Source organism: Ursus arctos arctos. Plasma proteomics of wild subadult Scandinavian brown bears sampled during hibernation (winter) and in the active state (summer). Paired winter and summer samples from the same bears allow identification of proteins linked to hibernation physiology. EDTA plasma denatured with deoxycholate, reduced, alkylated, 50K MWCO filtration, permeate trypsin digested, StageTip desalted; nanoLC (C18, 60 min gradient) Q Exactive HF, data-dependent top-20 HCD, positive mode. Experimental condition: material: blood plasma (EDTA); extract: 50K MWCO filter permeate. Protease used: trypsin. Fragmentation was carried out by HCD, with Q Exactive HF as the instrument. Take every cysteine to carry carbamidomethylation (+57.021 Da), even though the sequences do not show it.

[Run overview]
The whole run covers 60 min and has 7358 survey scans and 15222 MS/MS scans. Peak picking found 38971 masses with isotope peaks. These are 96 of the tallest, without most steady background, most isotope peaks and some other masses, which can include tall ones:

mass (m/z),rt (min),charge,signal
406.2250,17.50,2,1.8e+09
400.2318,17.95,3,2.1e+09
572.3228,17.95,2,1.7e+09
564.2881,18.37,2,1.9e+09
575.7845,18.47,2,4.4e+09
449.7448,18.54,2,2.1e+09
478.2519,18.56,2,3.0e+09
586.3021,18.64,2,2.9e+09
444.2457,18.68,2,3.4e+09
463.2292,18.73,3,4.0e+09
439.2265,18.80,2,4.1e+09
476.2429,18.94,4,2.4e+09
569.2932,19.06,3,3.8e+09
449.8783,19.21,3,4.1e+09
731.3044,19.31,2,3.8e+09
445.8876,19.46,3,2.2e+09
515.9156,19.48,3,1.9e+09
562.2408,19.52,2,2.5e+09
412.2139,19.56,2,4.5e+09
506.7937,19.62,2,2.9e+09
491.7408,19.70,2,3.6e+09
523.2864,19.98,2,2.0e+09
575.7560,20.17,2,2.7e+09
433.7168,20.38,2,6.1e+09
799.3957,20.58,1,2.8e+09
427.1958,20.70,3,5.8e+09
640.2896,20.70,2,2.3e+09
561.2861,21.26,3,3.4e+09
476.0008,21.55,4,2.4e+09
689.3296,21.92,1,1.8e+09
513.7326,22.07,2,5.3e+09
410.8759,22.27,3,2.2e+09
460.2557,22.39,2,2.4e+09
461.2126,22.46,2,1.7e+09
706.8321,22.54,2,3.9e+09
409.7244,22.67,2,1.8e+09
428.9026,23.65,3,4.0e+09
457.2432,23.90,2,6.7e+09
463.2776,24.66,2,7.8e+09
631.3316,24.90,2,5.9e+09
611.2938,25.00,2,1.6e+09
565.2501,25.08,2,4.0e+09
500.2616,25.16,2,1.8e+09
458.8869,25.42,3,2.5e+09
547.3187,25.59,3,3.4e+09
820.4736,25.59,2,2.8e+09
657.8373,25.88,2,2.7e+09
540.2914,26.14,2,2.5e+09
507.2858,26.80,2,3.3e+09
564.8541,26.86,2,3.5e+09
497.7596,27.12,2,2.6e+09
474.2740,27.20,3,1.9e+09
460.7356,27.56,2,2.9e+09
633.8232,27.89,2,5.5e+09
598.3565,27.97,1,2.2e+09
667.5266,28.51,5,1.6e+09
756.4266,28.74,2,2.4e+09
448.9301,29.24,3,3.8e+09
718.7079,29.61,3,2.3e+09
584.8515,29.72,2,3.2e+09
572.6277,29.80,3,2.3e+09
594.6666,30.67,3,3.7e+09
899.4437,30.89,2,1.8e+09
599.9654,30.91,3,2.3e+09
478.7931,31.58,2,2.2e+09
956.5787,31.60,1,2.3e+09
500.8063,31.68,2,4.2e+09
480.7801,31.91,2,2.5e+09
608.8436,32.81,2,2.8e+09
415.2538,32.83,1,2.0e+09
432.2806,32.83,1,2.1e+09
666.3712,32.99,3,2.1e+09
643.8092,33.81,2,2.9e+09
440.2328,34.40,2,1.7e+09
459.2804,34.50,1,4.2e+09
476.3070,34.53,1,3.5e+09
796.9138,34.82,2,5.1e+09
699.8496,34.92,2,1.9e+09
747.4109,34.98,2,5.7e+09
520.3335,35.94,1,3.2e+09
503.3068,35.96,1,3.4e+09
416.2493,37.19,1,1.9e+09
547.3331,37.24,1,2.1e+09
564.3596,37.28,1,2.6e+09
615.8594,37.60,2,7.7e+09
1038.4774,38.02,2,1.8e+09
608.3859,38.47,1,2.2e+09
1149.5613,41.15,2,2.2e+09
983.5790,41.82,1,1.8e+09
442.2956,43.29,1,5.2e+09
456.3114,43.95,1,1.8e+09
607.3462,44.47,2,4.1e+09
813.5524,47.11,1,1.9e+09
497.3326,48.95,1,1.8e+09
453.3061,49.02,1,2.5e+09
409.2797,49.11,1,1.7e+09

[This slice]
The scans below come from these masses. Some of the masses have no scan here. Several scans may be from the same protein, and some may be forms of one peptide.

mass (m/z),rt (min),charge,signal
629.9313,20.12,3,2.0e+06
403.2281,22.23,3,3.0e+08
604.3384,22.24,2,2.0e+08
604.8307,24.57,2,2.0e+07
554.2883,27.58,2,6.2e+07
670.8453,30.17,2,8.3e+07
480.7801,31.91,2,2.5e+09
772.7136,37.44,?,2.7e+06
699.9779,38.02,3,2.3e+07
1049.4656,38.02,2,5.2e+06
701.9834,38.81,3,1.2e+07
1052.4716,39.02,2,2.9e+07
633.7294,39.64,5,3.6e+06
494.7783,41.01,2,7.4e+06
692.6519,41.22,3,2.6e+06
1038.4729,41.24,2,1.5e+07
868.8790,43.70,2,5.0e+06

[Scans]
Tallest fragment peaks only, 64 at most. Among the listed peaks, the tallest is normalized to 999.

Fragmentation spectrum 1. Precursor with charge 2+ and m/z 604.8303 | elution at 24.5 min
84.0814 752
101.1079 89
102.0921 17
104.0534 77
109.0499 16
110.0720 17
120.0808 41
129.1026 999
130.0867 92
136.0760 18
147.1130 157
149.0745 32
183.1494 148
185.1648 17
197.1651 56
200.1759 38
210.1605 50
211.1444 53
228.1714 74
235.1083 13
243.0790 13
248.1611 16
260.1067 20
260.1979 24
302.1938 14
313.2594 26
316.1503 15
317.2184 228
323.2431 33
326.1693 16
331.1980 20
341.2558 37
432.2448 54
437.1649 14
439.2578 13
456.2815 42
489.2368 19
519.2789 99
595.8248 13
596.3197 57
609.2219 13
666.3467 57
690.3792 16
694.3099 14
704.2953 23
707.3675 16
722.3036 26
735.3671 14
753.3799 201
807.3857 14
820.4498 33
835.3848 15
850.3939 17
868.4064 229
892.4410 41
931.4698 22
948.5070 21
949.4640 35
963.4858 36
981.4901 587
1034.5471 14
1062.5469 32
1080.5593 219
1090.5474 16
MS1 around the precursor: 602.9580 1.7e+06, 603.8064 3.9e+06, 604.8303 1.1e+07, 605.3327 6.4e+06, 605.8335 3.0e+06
Peptide: KVLN(deam)SFSDGLK, 0.99
Peak assignments: 147.11 (y1) | 260.20 (y2) | 317.22 (y3) | 432.24 (y4) | 519.28 (y5) | 666.35 (y6) | 753.38 (y7) | 868.41 (y8) | 981.49 (y9) | 1080.56 (y10) | 228.17 (b2) | 341.26 (b3) | 456.28 (b4) | 690.38 (b6) | 892.44 (b8) | 949.46 (b9) | 1062.55 (b10) | 129.10 (y1-H2O) | 130.09 (y1-NH3) | 735.37 (y7-H2O) | 850.39 (y8-H2O) | 963.49 (y9-H2O) | 210.16 (b2-H2O) | 211.14 (b2-NH3) | 323.24 (b3-H2O) | 439.26 (b4-NH3) | 101.11 (a1) | 200.18 (a2) | 313.26 (a3) | 1034.55 (a10) | 595.82 (precursor-H2O^2) | 596.32 (precursor-NH3^2) | 235.11 (internal SF) | 316.15 (internal LN(deam)S) | 437.16 (internal N(deam)SFS) | 84.08 (K-NH3 immonium) | 120.08 (F immonium)

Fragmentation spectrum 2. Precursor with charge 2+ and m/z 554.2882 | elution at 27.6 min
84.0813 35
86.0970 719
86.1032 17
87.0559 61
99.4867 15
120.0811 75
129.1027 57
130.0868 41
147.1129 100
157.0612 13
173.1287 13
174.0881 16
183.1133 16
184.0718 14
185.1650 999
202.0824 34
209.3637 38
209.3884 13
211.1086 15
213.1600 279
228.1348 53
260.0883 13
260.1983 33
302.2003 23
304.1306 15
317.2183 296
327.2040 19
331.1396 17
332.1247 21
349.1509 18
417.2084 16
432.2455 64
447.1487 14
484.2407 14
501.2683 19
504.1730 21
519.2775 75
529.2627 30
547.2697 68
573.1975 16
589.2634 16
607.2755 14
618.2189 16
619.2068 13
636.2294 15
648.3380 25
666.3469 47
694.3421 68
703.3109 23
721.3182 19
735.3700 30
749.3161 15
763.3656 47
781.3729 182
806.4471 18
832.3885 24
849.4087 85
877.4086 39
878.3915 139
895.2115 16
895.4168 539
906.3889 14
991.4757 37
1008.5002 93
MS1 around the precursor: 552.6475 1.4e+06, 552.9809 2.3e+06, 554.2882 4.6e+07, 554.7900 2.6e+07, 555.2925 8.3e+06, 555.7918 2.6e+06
Relative to scan 1, the neutral mass is about 101.08 Da lighter. Shared peaks include scan 1's y1, y2, y3, y4, y5 and y6.
Peptide: VLNS(fo)FSDGLK, 0.80; or VLNSFS(fo)DGLK, 0.10
Same sequence; the site is what is uncertain.
Peak assignments (first sequence): 147.11 (y1) | 260.20 (y2) | 317.22 (y3) | 432.25 (y4) | 519.28 (y5) | 666.35 (y6) | 781.37 (y7) | 895.42 (y8) | 1008.50 (y9) | 213.16 (b2) | 327.20 (b3) | 129.10 (y1-H2O) | 130.09 (y1-NH3) | 501.27 (y5-H2O) | 648.34 (y6-H2O) | 763.37 (y7-H2O) | 877.41 (y8-H2O) | 878.39 (y8-NH3) | 991.48 (y9-NH3) | 185.17 (a2) | 228.13 (internal LN) | 260.09 (internal SDG) | 84.08 (K-NH3 immonium) | 86.10 (L/I immonium) | 87.06 (N immonium) | 120.08 (F immonium)

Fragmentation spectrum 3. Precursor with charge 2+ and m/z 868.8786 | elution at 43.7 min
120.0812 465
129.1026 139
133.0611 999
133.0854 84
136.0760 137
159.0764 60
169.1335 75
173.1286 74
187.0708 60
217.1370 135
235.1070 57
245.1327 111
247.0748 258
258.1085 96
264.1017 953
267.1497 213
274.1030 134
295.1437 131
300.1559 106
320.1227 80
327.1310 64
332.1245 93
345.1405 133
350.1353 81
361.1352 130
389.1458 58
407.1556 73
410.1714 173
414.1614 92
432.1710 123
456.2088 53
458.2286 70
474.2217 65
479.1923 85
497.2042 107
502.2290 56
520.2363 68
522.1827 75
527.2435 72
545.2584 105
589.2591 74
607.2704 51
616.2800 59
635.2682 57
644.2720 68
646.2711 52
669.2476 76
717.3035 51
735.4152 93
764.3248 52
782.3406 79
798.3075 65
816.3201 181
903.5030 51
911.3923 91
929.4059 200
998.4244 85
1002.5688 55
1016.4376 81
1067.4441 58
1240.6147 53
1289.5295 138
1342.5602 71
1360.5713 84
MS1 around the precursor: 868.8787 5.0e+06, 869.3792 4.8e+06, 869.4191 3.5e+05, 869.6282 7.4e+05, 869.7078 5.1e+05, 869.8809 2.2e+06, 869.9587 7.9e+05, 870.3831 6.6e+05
Peptide: FFDSFGDLSSADAIMN, 0.99
Peak assignments: 133.06 (y1) | 264.10 (y2) | 295.14 (b2) | 410.17 (b3) | 497.20 (b4) | 644.27 (b5) | 816.32 (b7) | 929.41 (b8) | 1016.44 (b9) | 1289.53 (b12) | 1360.57 (b13) | 247.07 (y2-NH3) | 616.28 (y6-H2O) | 479.19 (b4-H2O) | 798.31 (b7-H2O) | 911.39 (b8-H2O) | 998.42 (b9-H2O) | 1342.56 (b13-H2O) | 267.15 (a2) | 159.08 (internal SA) | 187.07 (internal AD) | 217.14 (internal IM-CO) | 235.11 (internal SF) | 245.13 (internal IM) | 258.11 (internal ADA) | 274.10 (internal SAD) | 300.16 (internal DAI) | 320.12 (internal FGD) | 332.12 (internal FDS-H2O) | 345.14 (internal SADA) | 350.14 (internal FDS) | 361.14 (internal SSAD) | 407.16 (internal DSFG) | 120.08 (F immonium)

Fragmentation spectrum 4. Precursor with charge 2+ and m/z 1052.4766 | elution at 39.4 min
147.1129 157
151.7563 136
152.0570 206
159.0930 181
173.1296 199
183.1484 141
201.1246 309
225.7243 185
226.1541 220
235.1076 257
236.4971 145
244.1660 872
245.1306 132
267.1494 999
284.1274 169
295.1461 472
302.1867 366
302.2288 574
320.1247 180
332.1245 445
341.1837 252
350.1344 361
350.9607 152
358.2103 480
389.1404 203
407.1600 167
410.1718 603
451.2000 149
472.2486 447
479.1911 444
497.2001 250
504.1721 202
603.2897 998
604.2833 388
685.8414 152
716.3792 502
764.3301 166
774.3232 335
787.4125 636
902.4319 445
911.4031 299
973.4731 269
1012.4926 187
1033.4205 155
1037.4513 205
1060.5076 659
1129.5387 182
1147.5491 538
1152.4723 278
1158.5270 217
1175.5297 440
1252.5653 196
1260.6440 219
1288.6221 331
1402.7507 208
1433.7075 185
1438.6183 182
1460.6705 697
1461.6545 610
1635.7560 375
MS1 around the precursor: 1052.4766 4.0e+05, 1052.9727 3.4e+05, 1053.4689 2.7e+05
Relative to scan 3, this peptide measures about 367.20 Da heavier. Recurring here: that scan's b2, b3 and b4.
Peptide: FFDSFGDLS(fo)SADAIMNNPK, 0.85; or another sequence or form, 0.15
Peak assignments: 147.11 (y1) | 244.17 (y2) | 358.21 (y3) | 472.25 (y4) | 603.29 (y5) | 716.38 (y6) | 787.41 (y7) | 902.43 (y8) | 973.47 (y9) | 1060.51 (y10) | 1175.53 (y11) | 1288.62 (y12) | 1460.67 (y14) | 295.15 (b2) | 410.17 (b3) | 497.20 (b4) | 226.15 (y2-H2O) | 341.18 (y3-NH3) | 1158.53 (y11-NH3) | 479.19 (b4-H2O) | 911.40 (b8-H2O) | 267.15 (a2) | 235.11 (internal SF) | 245.13 (internal IM) | 320.12 (internal FGD) | 332.12 (internal FDS-H2O) | 350.13 (internal FDS)

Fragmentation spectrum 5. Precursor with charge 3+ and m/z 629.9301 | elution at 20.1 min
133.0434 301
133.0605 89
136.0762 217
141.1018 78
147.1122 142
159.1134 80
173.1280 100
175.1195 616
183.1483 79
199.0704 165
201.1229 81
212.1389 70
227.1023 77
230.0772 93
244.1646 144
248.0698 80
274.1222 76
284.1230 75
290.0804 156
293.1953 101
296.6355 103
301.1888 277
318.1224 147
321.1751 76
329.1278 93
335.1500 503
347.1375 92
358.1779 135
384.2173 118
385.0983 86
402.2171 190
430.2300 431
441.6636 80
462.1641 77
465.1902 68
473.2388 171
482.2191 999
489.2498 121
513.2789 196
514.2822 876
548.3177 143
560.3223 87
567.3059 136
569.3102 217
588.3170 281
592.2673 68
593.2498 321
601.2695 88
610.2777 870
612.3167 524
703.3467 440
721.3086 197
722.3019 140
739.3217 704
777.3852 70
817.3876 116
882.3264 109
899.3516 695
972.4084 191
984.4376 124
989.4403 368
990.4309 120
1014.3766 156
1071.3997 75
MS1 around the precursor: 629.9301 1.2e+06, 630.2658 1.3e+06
Peptide: KLCSVDNGDCEQFCR, 0.99
Peak assignments: 175.12 (y1) | 335.15 (y2) | 482.22 (y3) | 610.28 (y4) | 739.32 (y5) | 899.35 (y6) | 1014.38 (y7) | 1071.40 (y8) | 402.22 (b3) | 489.25 (b4) | 588.32 (b5) | 703.35 (b6) | 817.39 (b7) | 989.44 (b9) | 318.12 (y2-NH3) | 465.19 (y3-NH3) | 592.27 (y4-H2O) | 593.25 (y4-NH3) | 721.31 (y5-H2O) | 882.33 (y6-NH3) | 441.66 (y6-NH3^2) | 972.41 (b9-NH3) | 560.32 (a5) | 230.08 (internal DN) | 248.07 (internal CS) | 274.12 (internal LC) | 290.08 (internal CE) | 329.13 (internal CSV-H2O) | 347.14 (internal CSV) | 462.16 (internal CSVD) | 133.04 (C(cam) immonium)

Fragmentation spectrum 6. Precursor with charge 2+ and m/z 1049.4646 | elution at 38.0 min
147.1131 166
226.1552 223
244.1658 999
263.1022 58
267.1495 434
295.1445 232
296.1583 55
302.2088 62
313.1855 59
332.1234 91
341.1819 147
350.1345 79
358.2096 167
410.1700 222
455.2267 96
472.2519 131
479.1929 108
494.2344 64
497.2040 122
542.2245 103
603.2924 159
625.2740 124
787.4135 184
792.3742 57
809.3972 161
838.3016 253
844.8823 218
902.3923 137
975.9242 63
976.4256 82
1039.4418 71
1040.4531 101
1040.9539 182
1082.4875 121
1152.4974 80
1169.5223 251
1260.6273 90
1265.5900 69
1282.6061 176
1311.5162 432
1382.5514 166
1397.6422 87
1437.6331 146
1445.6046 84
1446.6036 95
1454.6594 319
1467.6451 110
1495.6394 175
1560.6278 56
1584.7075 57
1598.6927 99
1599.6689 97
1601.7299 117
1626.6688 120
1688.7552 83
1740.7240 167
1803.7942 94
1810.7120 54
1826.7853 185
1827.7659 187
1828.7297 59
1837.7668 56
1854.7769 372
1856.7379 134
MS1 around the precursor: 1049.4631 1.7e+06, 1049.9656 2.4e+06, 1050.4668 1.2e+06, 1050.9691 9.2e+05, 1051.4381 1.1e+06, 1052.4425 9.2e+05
Against scan 4, this peptide measures about 6.02 Da lighter. Recurring here: scan 4's b3, b4, y1, y2, y3, y4, y5 and y7. Moved by the same mass: that scan's y11 to 1169.52, y12 to 1282.61, y14 to 1454.66.
Peptide: FFDSFGDLSSADAIMNNPK with a sodium ion in place of a proton (+21.982 Da); the site is not settled, 0.90
Peak assignments: 147.11 (y1) | 244.17 (y2) | 358.21 (y3) | 472.25 (y4) | 603.29 (y5) | 787.41 (y7) | 1082.49 (y10) | 1169.52 (y11) | 1282.61 (y12) | 1397.64 (y13) | 1454.66 (y14) | 1601.73 (y15) | 1688.76 (y16) | 844.88 (y16^2) | 1803.79 (y17) | 902.39 (y17^2) | 975.92 (y18^2) | 295.14 (b2) | 410.17 (b3) | 497.20 (b4) | 1311.52 (b12) | 1382.55 (b13) | 1495.64 (b14) | 1626.67 (b15) | 1740.72 (b16) | 1854.78 (b17) | 226.16 (y2-H2O) | 341.18 (y3-NH3) | 455.23 (y4-NH3) | 1152.50 (y11-NH3) | 1265.59 (y12-NH3) | 1437.63 (y14-NH3) | 1584.71 (y15-NH3) | 479.19 (b4-H2O) | 267.15 (a2) | 1467.65 (a14) | 1598.69 (a15) | 1040.45 (precursor-H2O^2) | 1040.95 (precursor-NH3^2) | 263.10 (internal FD) | 332.12 (internal FDS-H2O) | 350.13 (internal FDS) | 976.43 (y18^2 iso1)

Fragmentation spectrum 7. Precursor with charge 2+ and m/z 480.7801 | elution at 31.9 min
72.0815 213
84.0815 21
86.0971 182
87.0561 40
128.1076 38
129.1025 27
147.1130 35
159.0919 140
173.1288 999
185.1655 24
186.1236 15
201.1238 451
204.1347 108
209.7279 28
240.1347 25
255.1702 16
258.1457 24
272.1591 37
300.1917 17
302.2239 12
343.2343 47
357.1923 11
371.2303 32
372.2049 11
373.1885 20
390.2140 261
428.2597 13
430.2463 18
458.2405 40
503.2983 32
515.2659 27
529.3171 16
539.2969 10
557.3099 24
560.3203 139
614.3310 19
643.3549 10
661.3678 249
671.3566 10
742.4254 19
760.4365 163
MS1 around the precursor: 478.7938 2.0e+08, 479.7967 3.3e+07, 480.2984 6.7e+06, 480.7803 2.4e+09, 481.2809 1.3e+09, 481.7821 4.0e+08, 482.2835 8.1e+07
Peptide: SLVTGLWGK, 0.99
Peak assignments: 147.11 (y1) | 204.13 (y2) | 390.21 (y3) | 503.30 (y4) | 560.32 (y5) | 661.37 (y6) | 760.44 (y7) | 201.12 (b2) | 300.19 (b3) | 129.10 (y1-H2O) | 186.12 (y2-H2O) | 373.19 (y3-NH3) | 643.35 (y6-H2O) | 742.43 (y7-H2O) | 372.20 (y7-NH3^2) | 428.26 (y8-H2O^2) | 173.13 (a2) | 240.13 (internal VTG-H2O) | 258.15 (internal VTG) | 272.16 (internal TGL) | 357.19 (internal GLW) | 371.23 (internal LVTG) | 458.24 (internal TGLW) | 72.08 (V immonium) | 84.08 (K-NH3 immonium) | 86.10 (L/I immonium) | 159.09 (W immonium)

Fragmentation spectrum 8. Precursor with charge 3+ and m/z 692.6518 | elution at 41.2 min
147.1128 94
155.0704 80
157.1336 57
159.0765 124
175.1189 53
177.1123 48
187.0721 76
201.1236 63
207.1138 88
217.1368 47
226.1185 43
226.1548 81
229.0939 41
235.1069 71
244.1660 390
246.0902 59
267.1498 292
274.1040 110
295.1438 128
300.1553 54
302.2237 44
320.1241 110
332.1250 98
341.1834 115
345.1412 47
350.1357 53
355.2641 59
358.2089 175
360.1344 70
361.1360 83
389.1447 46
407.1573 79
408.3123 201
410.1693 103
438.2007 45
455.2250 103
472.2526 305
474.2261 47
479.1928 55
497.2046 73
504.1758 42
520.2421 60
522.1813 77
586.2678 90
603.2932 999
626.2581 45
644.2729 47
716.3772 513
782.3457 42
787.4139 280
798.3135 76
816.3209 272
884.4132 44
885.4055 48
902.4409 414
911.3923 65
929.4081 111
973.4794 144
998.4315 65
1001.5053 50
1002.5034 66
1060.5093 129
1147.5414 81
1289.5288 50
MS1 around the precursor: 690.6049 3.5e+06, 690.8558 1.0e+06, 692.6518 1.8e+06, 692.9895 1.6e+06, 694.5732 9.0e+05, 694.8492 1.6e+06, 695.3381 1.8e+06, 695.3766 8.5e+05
Compared with scan 6, this peptide measures about 21.98 Da lighter. The peaks in common include scan 6's b3, b4, y1, y2, y3, y4, y5 and y7. Shifted by that mass: scan 6's b12 to 1289.53, y10 to 1060.51, y11 to 1147.54.
Peptide: FFDSFGDLSSADAIMNNPK, 0.99
Peak assignments: 147.11 (y1) | 244.17 (y2) | 358.21 (y3) | 472.25 (y4) | 603.29 (y5) | 716.38 (y6) | 787.41 (y7) | 902.44 (y8) | 973.48 (y9) | 1060.51 (y10) | 1147.54 (y11) | 295.14 (b2) | 410.17 (b3) | 497.20 (b4) | 644.27 (b5) | 816.32 (b7) | 929.41 (b8) | 1289.53 (b12) | 226.15 (y2-H2O) | 341.18 (y3-NH3) | 455.23 (y4-NH3) | 586.27 (y5-NH3) | 479.19 (b4-H2O) | 626.26 (b5-H2O) | 798.31 (b7-H2O) | 911.39 (b8-H2O) | 998.43 (b9-H2O) | 267.15 (a2) | 159.08 (internal SA) | 187.07 (internal AD) | 201.12 (internal LS) | 207.11 (internal SF-CO) | 229.09 (internal NN) | 235.11 (internal SF) | 246.09 (internal MN) | 274.10 (internal SAD) | 300.16 (internal DAI) | 320.12 (internal FGD) | 332.13 (internal FDS-H2O) | 345.14 (internal SADA) | 350.14 (internal FDS) | 360.13 (internal MNN) | 361.14 (internal SSAD) | 407.16 (internal DSFG)

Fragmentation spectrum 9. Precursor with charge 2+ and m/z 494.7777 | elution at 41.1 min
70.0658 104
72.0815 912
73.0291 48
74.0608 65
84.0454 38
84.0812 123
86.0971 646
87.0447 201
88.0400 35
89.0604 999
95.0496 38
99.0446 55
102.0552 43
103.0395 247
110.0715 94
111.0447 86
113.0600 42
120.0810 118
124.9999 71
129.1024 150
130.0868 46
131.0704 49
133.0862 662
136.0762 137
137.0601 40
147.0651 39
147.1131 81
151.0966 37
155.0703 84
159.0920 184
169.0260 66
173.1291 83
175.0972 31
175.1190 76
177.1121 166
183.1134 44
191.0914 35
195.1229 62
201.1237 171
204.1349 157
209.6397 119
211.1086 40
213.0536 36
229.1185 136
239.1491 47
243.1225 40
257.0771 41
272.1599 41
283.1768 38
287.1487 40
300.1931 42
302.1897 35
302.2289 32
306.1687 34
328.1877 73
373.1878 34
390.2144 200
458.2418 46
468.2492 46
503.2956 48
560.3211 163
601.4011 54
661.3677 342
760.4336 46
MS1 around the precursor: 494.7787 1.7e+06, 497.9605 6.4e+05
Against scan 7, this peptide measures about 28.00 Da heavier. The peaks in common include that scan's y1, y2, y3, y4, y5, y6 and y7. Moved by the same mass: that scan's b2 to 229.12, b3 to 328.19.
Peptide: (fo)-SLVTGLWGK, 0.65; or S(fo)LVTGLWGK, 0.20
Same sequence; the site is what is uncertain.
Peak assignments (first sequence): 147.11 (y1) | 204.13 (y2) | 390.21 (y3) | 503.30 (y4) | 560.32 (y5) | 661.37 (y6) | 760.43 (y7) | 229.12 (b2) | 328.19 (b3) | 129.10 (y1-H2O) | 130.09 (y1-NH3) | 373.19 (y3-NH3) | 211.11 (b2-H2O) | 468.25 (b5-H2O) | 88.04 (a1) | 201.12 (a2) | 300.19 (a3) | 272.16 (internal TGL) | 458.24 (internal TGLW) | 72.08 (V immonium) | 74.06 (T immonium) | 84.08 (K-NH3 immonium) | 86.10 (L/I immonium) | 159.09 (W immonium)

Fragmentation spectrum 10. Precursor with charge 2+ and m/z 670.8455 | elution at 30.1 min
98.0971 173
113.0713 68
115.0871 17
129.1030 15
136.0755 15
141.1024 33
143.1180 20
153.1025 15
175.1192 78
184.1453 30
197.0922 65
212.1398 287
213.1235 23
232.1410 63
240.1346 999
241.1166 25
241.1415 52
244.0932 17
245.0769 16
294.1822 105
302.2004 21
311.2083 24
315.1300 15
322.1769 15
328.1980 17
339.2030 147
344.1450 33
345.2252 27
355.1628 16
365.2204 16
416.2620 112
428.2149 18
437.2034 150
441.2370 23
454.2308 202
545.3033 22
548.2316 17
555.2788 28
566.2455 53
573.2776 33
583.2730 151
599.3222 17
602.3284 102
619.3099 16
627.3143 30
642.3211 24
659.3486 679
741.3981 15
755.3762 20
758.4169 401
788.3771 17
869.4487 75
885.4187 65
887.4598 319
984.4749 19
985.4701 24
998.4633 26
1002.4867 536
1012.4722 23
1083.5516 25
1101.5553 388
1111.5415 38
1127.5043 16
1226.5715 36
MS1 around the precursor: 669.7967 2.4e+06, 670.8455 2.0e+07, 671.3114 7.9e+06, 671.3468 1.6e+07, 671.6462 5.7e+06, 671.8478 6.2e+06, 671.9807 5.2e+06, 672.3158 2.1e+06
Peptide: (+26)-VNVDEVGGEALGR, 0.75; or another sequence or form, 0.25
Peak assignments: 175.12 (y1) | 232.14 (y2) | 345.23 (y3) | 416.26 (y4) | 545.30 (y5) | 602.33 (y6) | 659.35 (y7) | 758.42 (y8) | 887.46 (y9) | 1002.49 (y10) | 1101.56 (y11) | 240.13 (b2) | 339.20 (b3) | 454.23 (b4) | 583.27 (b5) | 328.20 (y3-NH3) | 642.32 (y7-NH3) | 869.45 (y9-H2O) | 984.47 (y10-H2O) | 1083.55 (y11-H2O) | 322.18 (b3-NH3) | 437.20 (b4-NH3) | 566.25 (b5-NH3) | 98.10 (a1) | 212.14 (a2) | 311.21 (a3) | 555.28 (a5) | 244.09 (internal GGE) | 245.08 (internal DE) | 315.13 (internal GGEA) | 344.15 (internal VDE) | 985.47 (y10-H2O iso1)

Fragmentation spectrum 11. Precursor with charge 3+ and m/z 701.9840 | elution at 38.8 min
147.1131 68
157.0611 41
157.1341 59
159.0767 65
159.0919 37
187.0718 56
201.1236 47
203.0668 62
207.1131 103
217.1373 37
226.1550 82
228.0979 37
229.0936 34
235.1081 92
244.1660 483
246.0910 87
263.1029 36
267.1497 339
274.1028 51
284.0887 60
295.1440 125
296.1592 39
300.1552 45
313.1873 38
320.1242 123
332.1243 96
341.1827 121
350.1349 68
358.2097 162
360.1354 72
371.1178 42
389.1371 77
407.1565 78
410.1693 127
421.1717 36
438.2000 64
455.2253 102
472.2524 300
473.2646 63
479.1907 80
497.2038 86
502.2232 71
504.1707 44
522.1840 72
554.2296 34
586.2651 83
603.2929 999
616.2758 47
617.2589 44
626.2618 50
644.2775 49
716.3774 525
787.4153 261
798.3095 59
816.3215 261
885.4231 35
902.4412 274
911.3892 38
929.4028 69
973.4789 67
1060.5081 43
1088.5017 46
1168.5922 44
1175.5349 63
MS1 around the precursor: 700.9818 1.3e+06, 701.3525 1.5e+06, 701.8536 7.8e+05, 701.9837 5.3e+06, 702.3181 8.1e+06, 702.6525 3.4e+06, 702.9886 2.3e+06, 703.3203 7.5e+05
Peptide: FFDSFGDLS(fo)SADAIMNNPK, 0.50; or FFDSFGDLSS(fo)ADAIMNNPK, 0.40
Same sequence; the site is what is uncertain.
Peak assignments (first sequence): 147.11 (y1) | 244.17 (y2) | 358.21 (y3) | 472.25 (y4) | 603.29 (y5) | 716.38 (y6) | 787.42 (y7) | 902.44 (y8) | 973.48 (y9) | 1060.51 (y10) | 1175.53 (y11) | 295.14 (b2) | 410.17 (b3) | 497.20 (b4) | 644.28 (b5) | 816.32 (b7) | 929.40 (b8) | 226.16 (y2-H2O) | 341.18 (y3-NH3) | 455.23 (y4-NH3) | 586.27 (y5-NH3) | 885.42 (y8-NH3) | 479.19 (b4-H2O) | 626.26 (b5-H2O) | 798.31 (b7-H2O) | 911.39 (b8-H2O) | 267.15 (a2) | 616.28 (a5) | 159.08 (internal SA) | 187.07 (internal AD) | 203.07 (internal DS) | 207.11 (internal SF-CO) | 229.09 (internal NN) | 235.11 (internal SF) | 246.09 (internal MN) | 263.10 (internal FD) | 274.10 (internal S(fo)SA) | 300.16 (internal DAI) | 320.12 (internal FGD) | 332.12 (internal FDS-H2O) | 350.13 (internal FDS) | 360.14 (internal MNN) | 407.16 (internal DSFG)

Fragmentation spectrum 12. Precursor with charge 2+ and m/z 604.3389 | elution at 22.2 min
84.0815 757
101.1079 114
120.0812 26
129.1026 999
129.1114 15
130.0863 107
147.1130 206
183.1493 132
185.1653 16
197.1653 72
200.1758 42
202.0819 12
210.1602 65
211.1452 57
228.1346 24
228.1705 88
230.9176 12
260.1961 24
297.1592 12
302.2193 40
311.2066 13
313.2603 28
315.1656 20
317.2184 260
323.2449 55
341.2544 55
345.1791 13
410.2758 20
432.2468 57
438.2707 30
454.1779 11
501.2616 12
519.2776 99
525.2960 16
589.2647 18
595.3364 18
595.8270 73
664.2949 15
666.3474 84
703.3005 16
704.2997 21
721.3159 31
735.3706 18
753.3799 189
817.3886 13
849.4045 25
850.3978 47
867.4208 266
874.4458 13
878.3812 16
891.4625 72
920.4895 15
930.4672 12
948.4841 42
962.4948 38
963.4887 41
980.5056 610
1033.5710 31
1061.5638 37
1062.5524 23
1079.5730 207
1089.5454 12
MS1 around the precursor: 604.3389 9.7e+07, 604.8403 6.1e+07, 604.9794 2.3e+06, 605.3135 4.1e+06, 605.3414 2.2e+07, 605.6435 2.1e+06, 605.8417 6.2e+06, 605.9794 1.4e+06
Compared with scan 1, this peptide measures about 0.98 Da lighter. The peaks in common include that scan's b3, y1, y2, y3, y4, y5, y6 and y7. Shifted by that mass: that scan's b8 to 891.46, b9 to 948.48, b10 to 1061.56, y8 to 867.42, y9 to 980.51.
Peptide: KVLNSFSDGLK, 0.99
Peak assignments: 147.11 (y1) | 260.20 (y2) | 317.22 (y3) | 432.25 (y4) | 519.28 (y5) | 666.35 (y6) | 753.38 (y7) | 867.42 (y8) | 980.51 (y9) | 1079.57 (y10) | 228.17 (b2) | 341.25 (b3) | 891.46 (b8) | 948.48 (b9) | 1061.56 (b10) | 129.10 (y1-H2O) | 130.09 (y1-NH3) | 501.26 (y5-H2O) | 735.37 (y7-H2O) | 849.40 (y8-H2O) | 850.40 (y8-NH3) | 962.49 (y9-H2O) | 963.49 (y9-NH3) | 1062.55 (y10-NH3) | 210.16 (b2-H2O) | 211.15 (b2-NH3) | 323.24 (b3-H2O) | 438.27 (b4-NH3) | 930.47 (b9-H2O) | 101.11 (a1) | 200.18 (a2) | 313.26 (a3) | 920.49 (a9) | 1033.57 (a10) | 595.34 (precursor-H2O^2) | 595.83 (precursor-NH3^2) | 202.08 (internal NS) | 228.13 (internal LN) | 315.17 (internal LNS) | 84.08 (K-NH3 immonium) | 120.08 (F immonium)

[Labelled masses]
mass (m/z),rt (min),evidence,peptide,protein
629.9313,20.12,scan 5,KLCSVDNGDCEQFCR,F10
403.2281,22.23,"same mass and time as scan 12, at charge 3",KVLNSFSDGLK,HBB (or a close relative)
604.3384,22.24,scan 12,KVLNSFSDGLK,HBB (or a close relative)
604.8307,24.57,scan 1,KVLN(deam)SFSDGLK,HBB (or a close relative)
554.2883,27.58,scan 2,VLNS(fo)FSDGLK (site uncertain),HBB (or a close relative)
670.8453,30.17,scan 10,(+26)-VNVDEVGGEALGR (uncertain),"HBB (or a close relative), if the peptide is right"
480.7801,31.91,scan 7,SLVTGLWGK,HBB (or a close relative)
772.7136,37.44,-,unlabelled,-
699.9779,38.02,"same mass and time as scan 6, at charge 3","FFDSFGDLSSADAIMNNPK plus a sodium ion in place of a proton (+21.982 Da), site not determined",HBB (or a close relative)
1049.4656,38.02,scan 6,FFDSFGDLSSADAIMNNPK with a sodium ion in place of a proton (+21.982 Da) (unlocalised),HBB (or a close relative)
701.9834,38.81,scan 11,FFDSFGDLS(fo)SADAIMNNPK (site uncertain),HBB (or a close relative)
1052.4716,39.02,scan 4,FFDSFGDLS(fo)SADAIMNNPK,HBB (or a close relative)
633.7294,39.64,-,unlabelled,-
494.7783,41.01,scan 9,(fo)-SLVTGLWGK (site uncertain),HBB (or a close relative)
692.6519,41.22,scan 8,FFDSFGDLSSADAIMNNPK,HBB (or a close relative)
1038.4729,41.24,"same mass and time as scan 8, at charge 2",FFDSFGDLSSADAIMNNPK,HBB (or a close relative)
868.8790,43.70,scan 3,FFDSFGDLSSADAIMN,HBB (or a close relative)

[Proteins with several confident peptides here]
- Scans 1, 2, 3, 4, 6, 7, 8, 9, 11 and 12: 5 peptides of Hemoglobin subunit beta (HBB, P68011, Ursus maritimus). These scans cover residues 9-17, 41-59 and 66-76 of its 146 residues. Scan 10 may belong here too.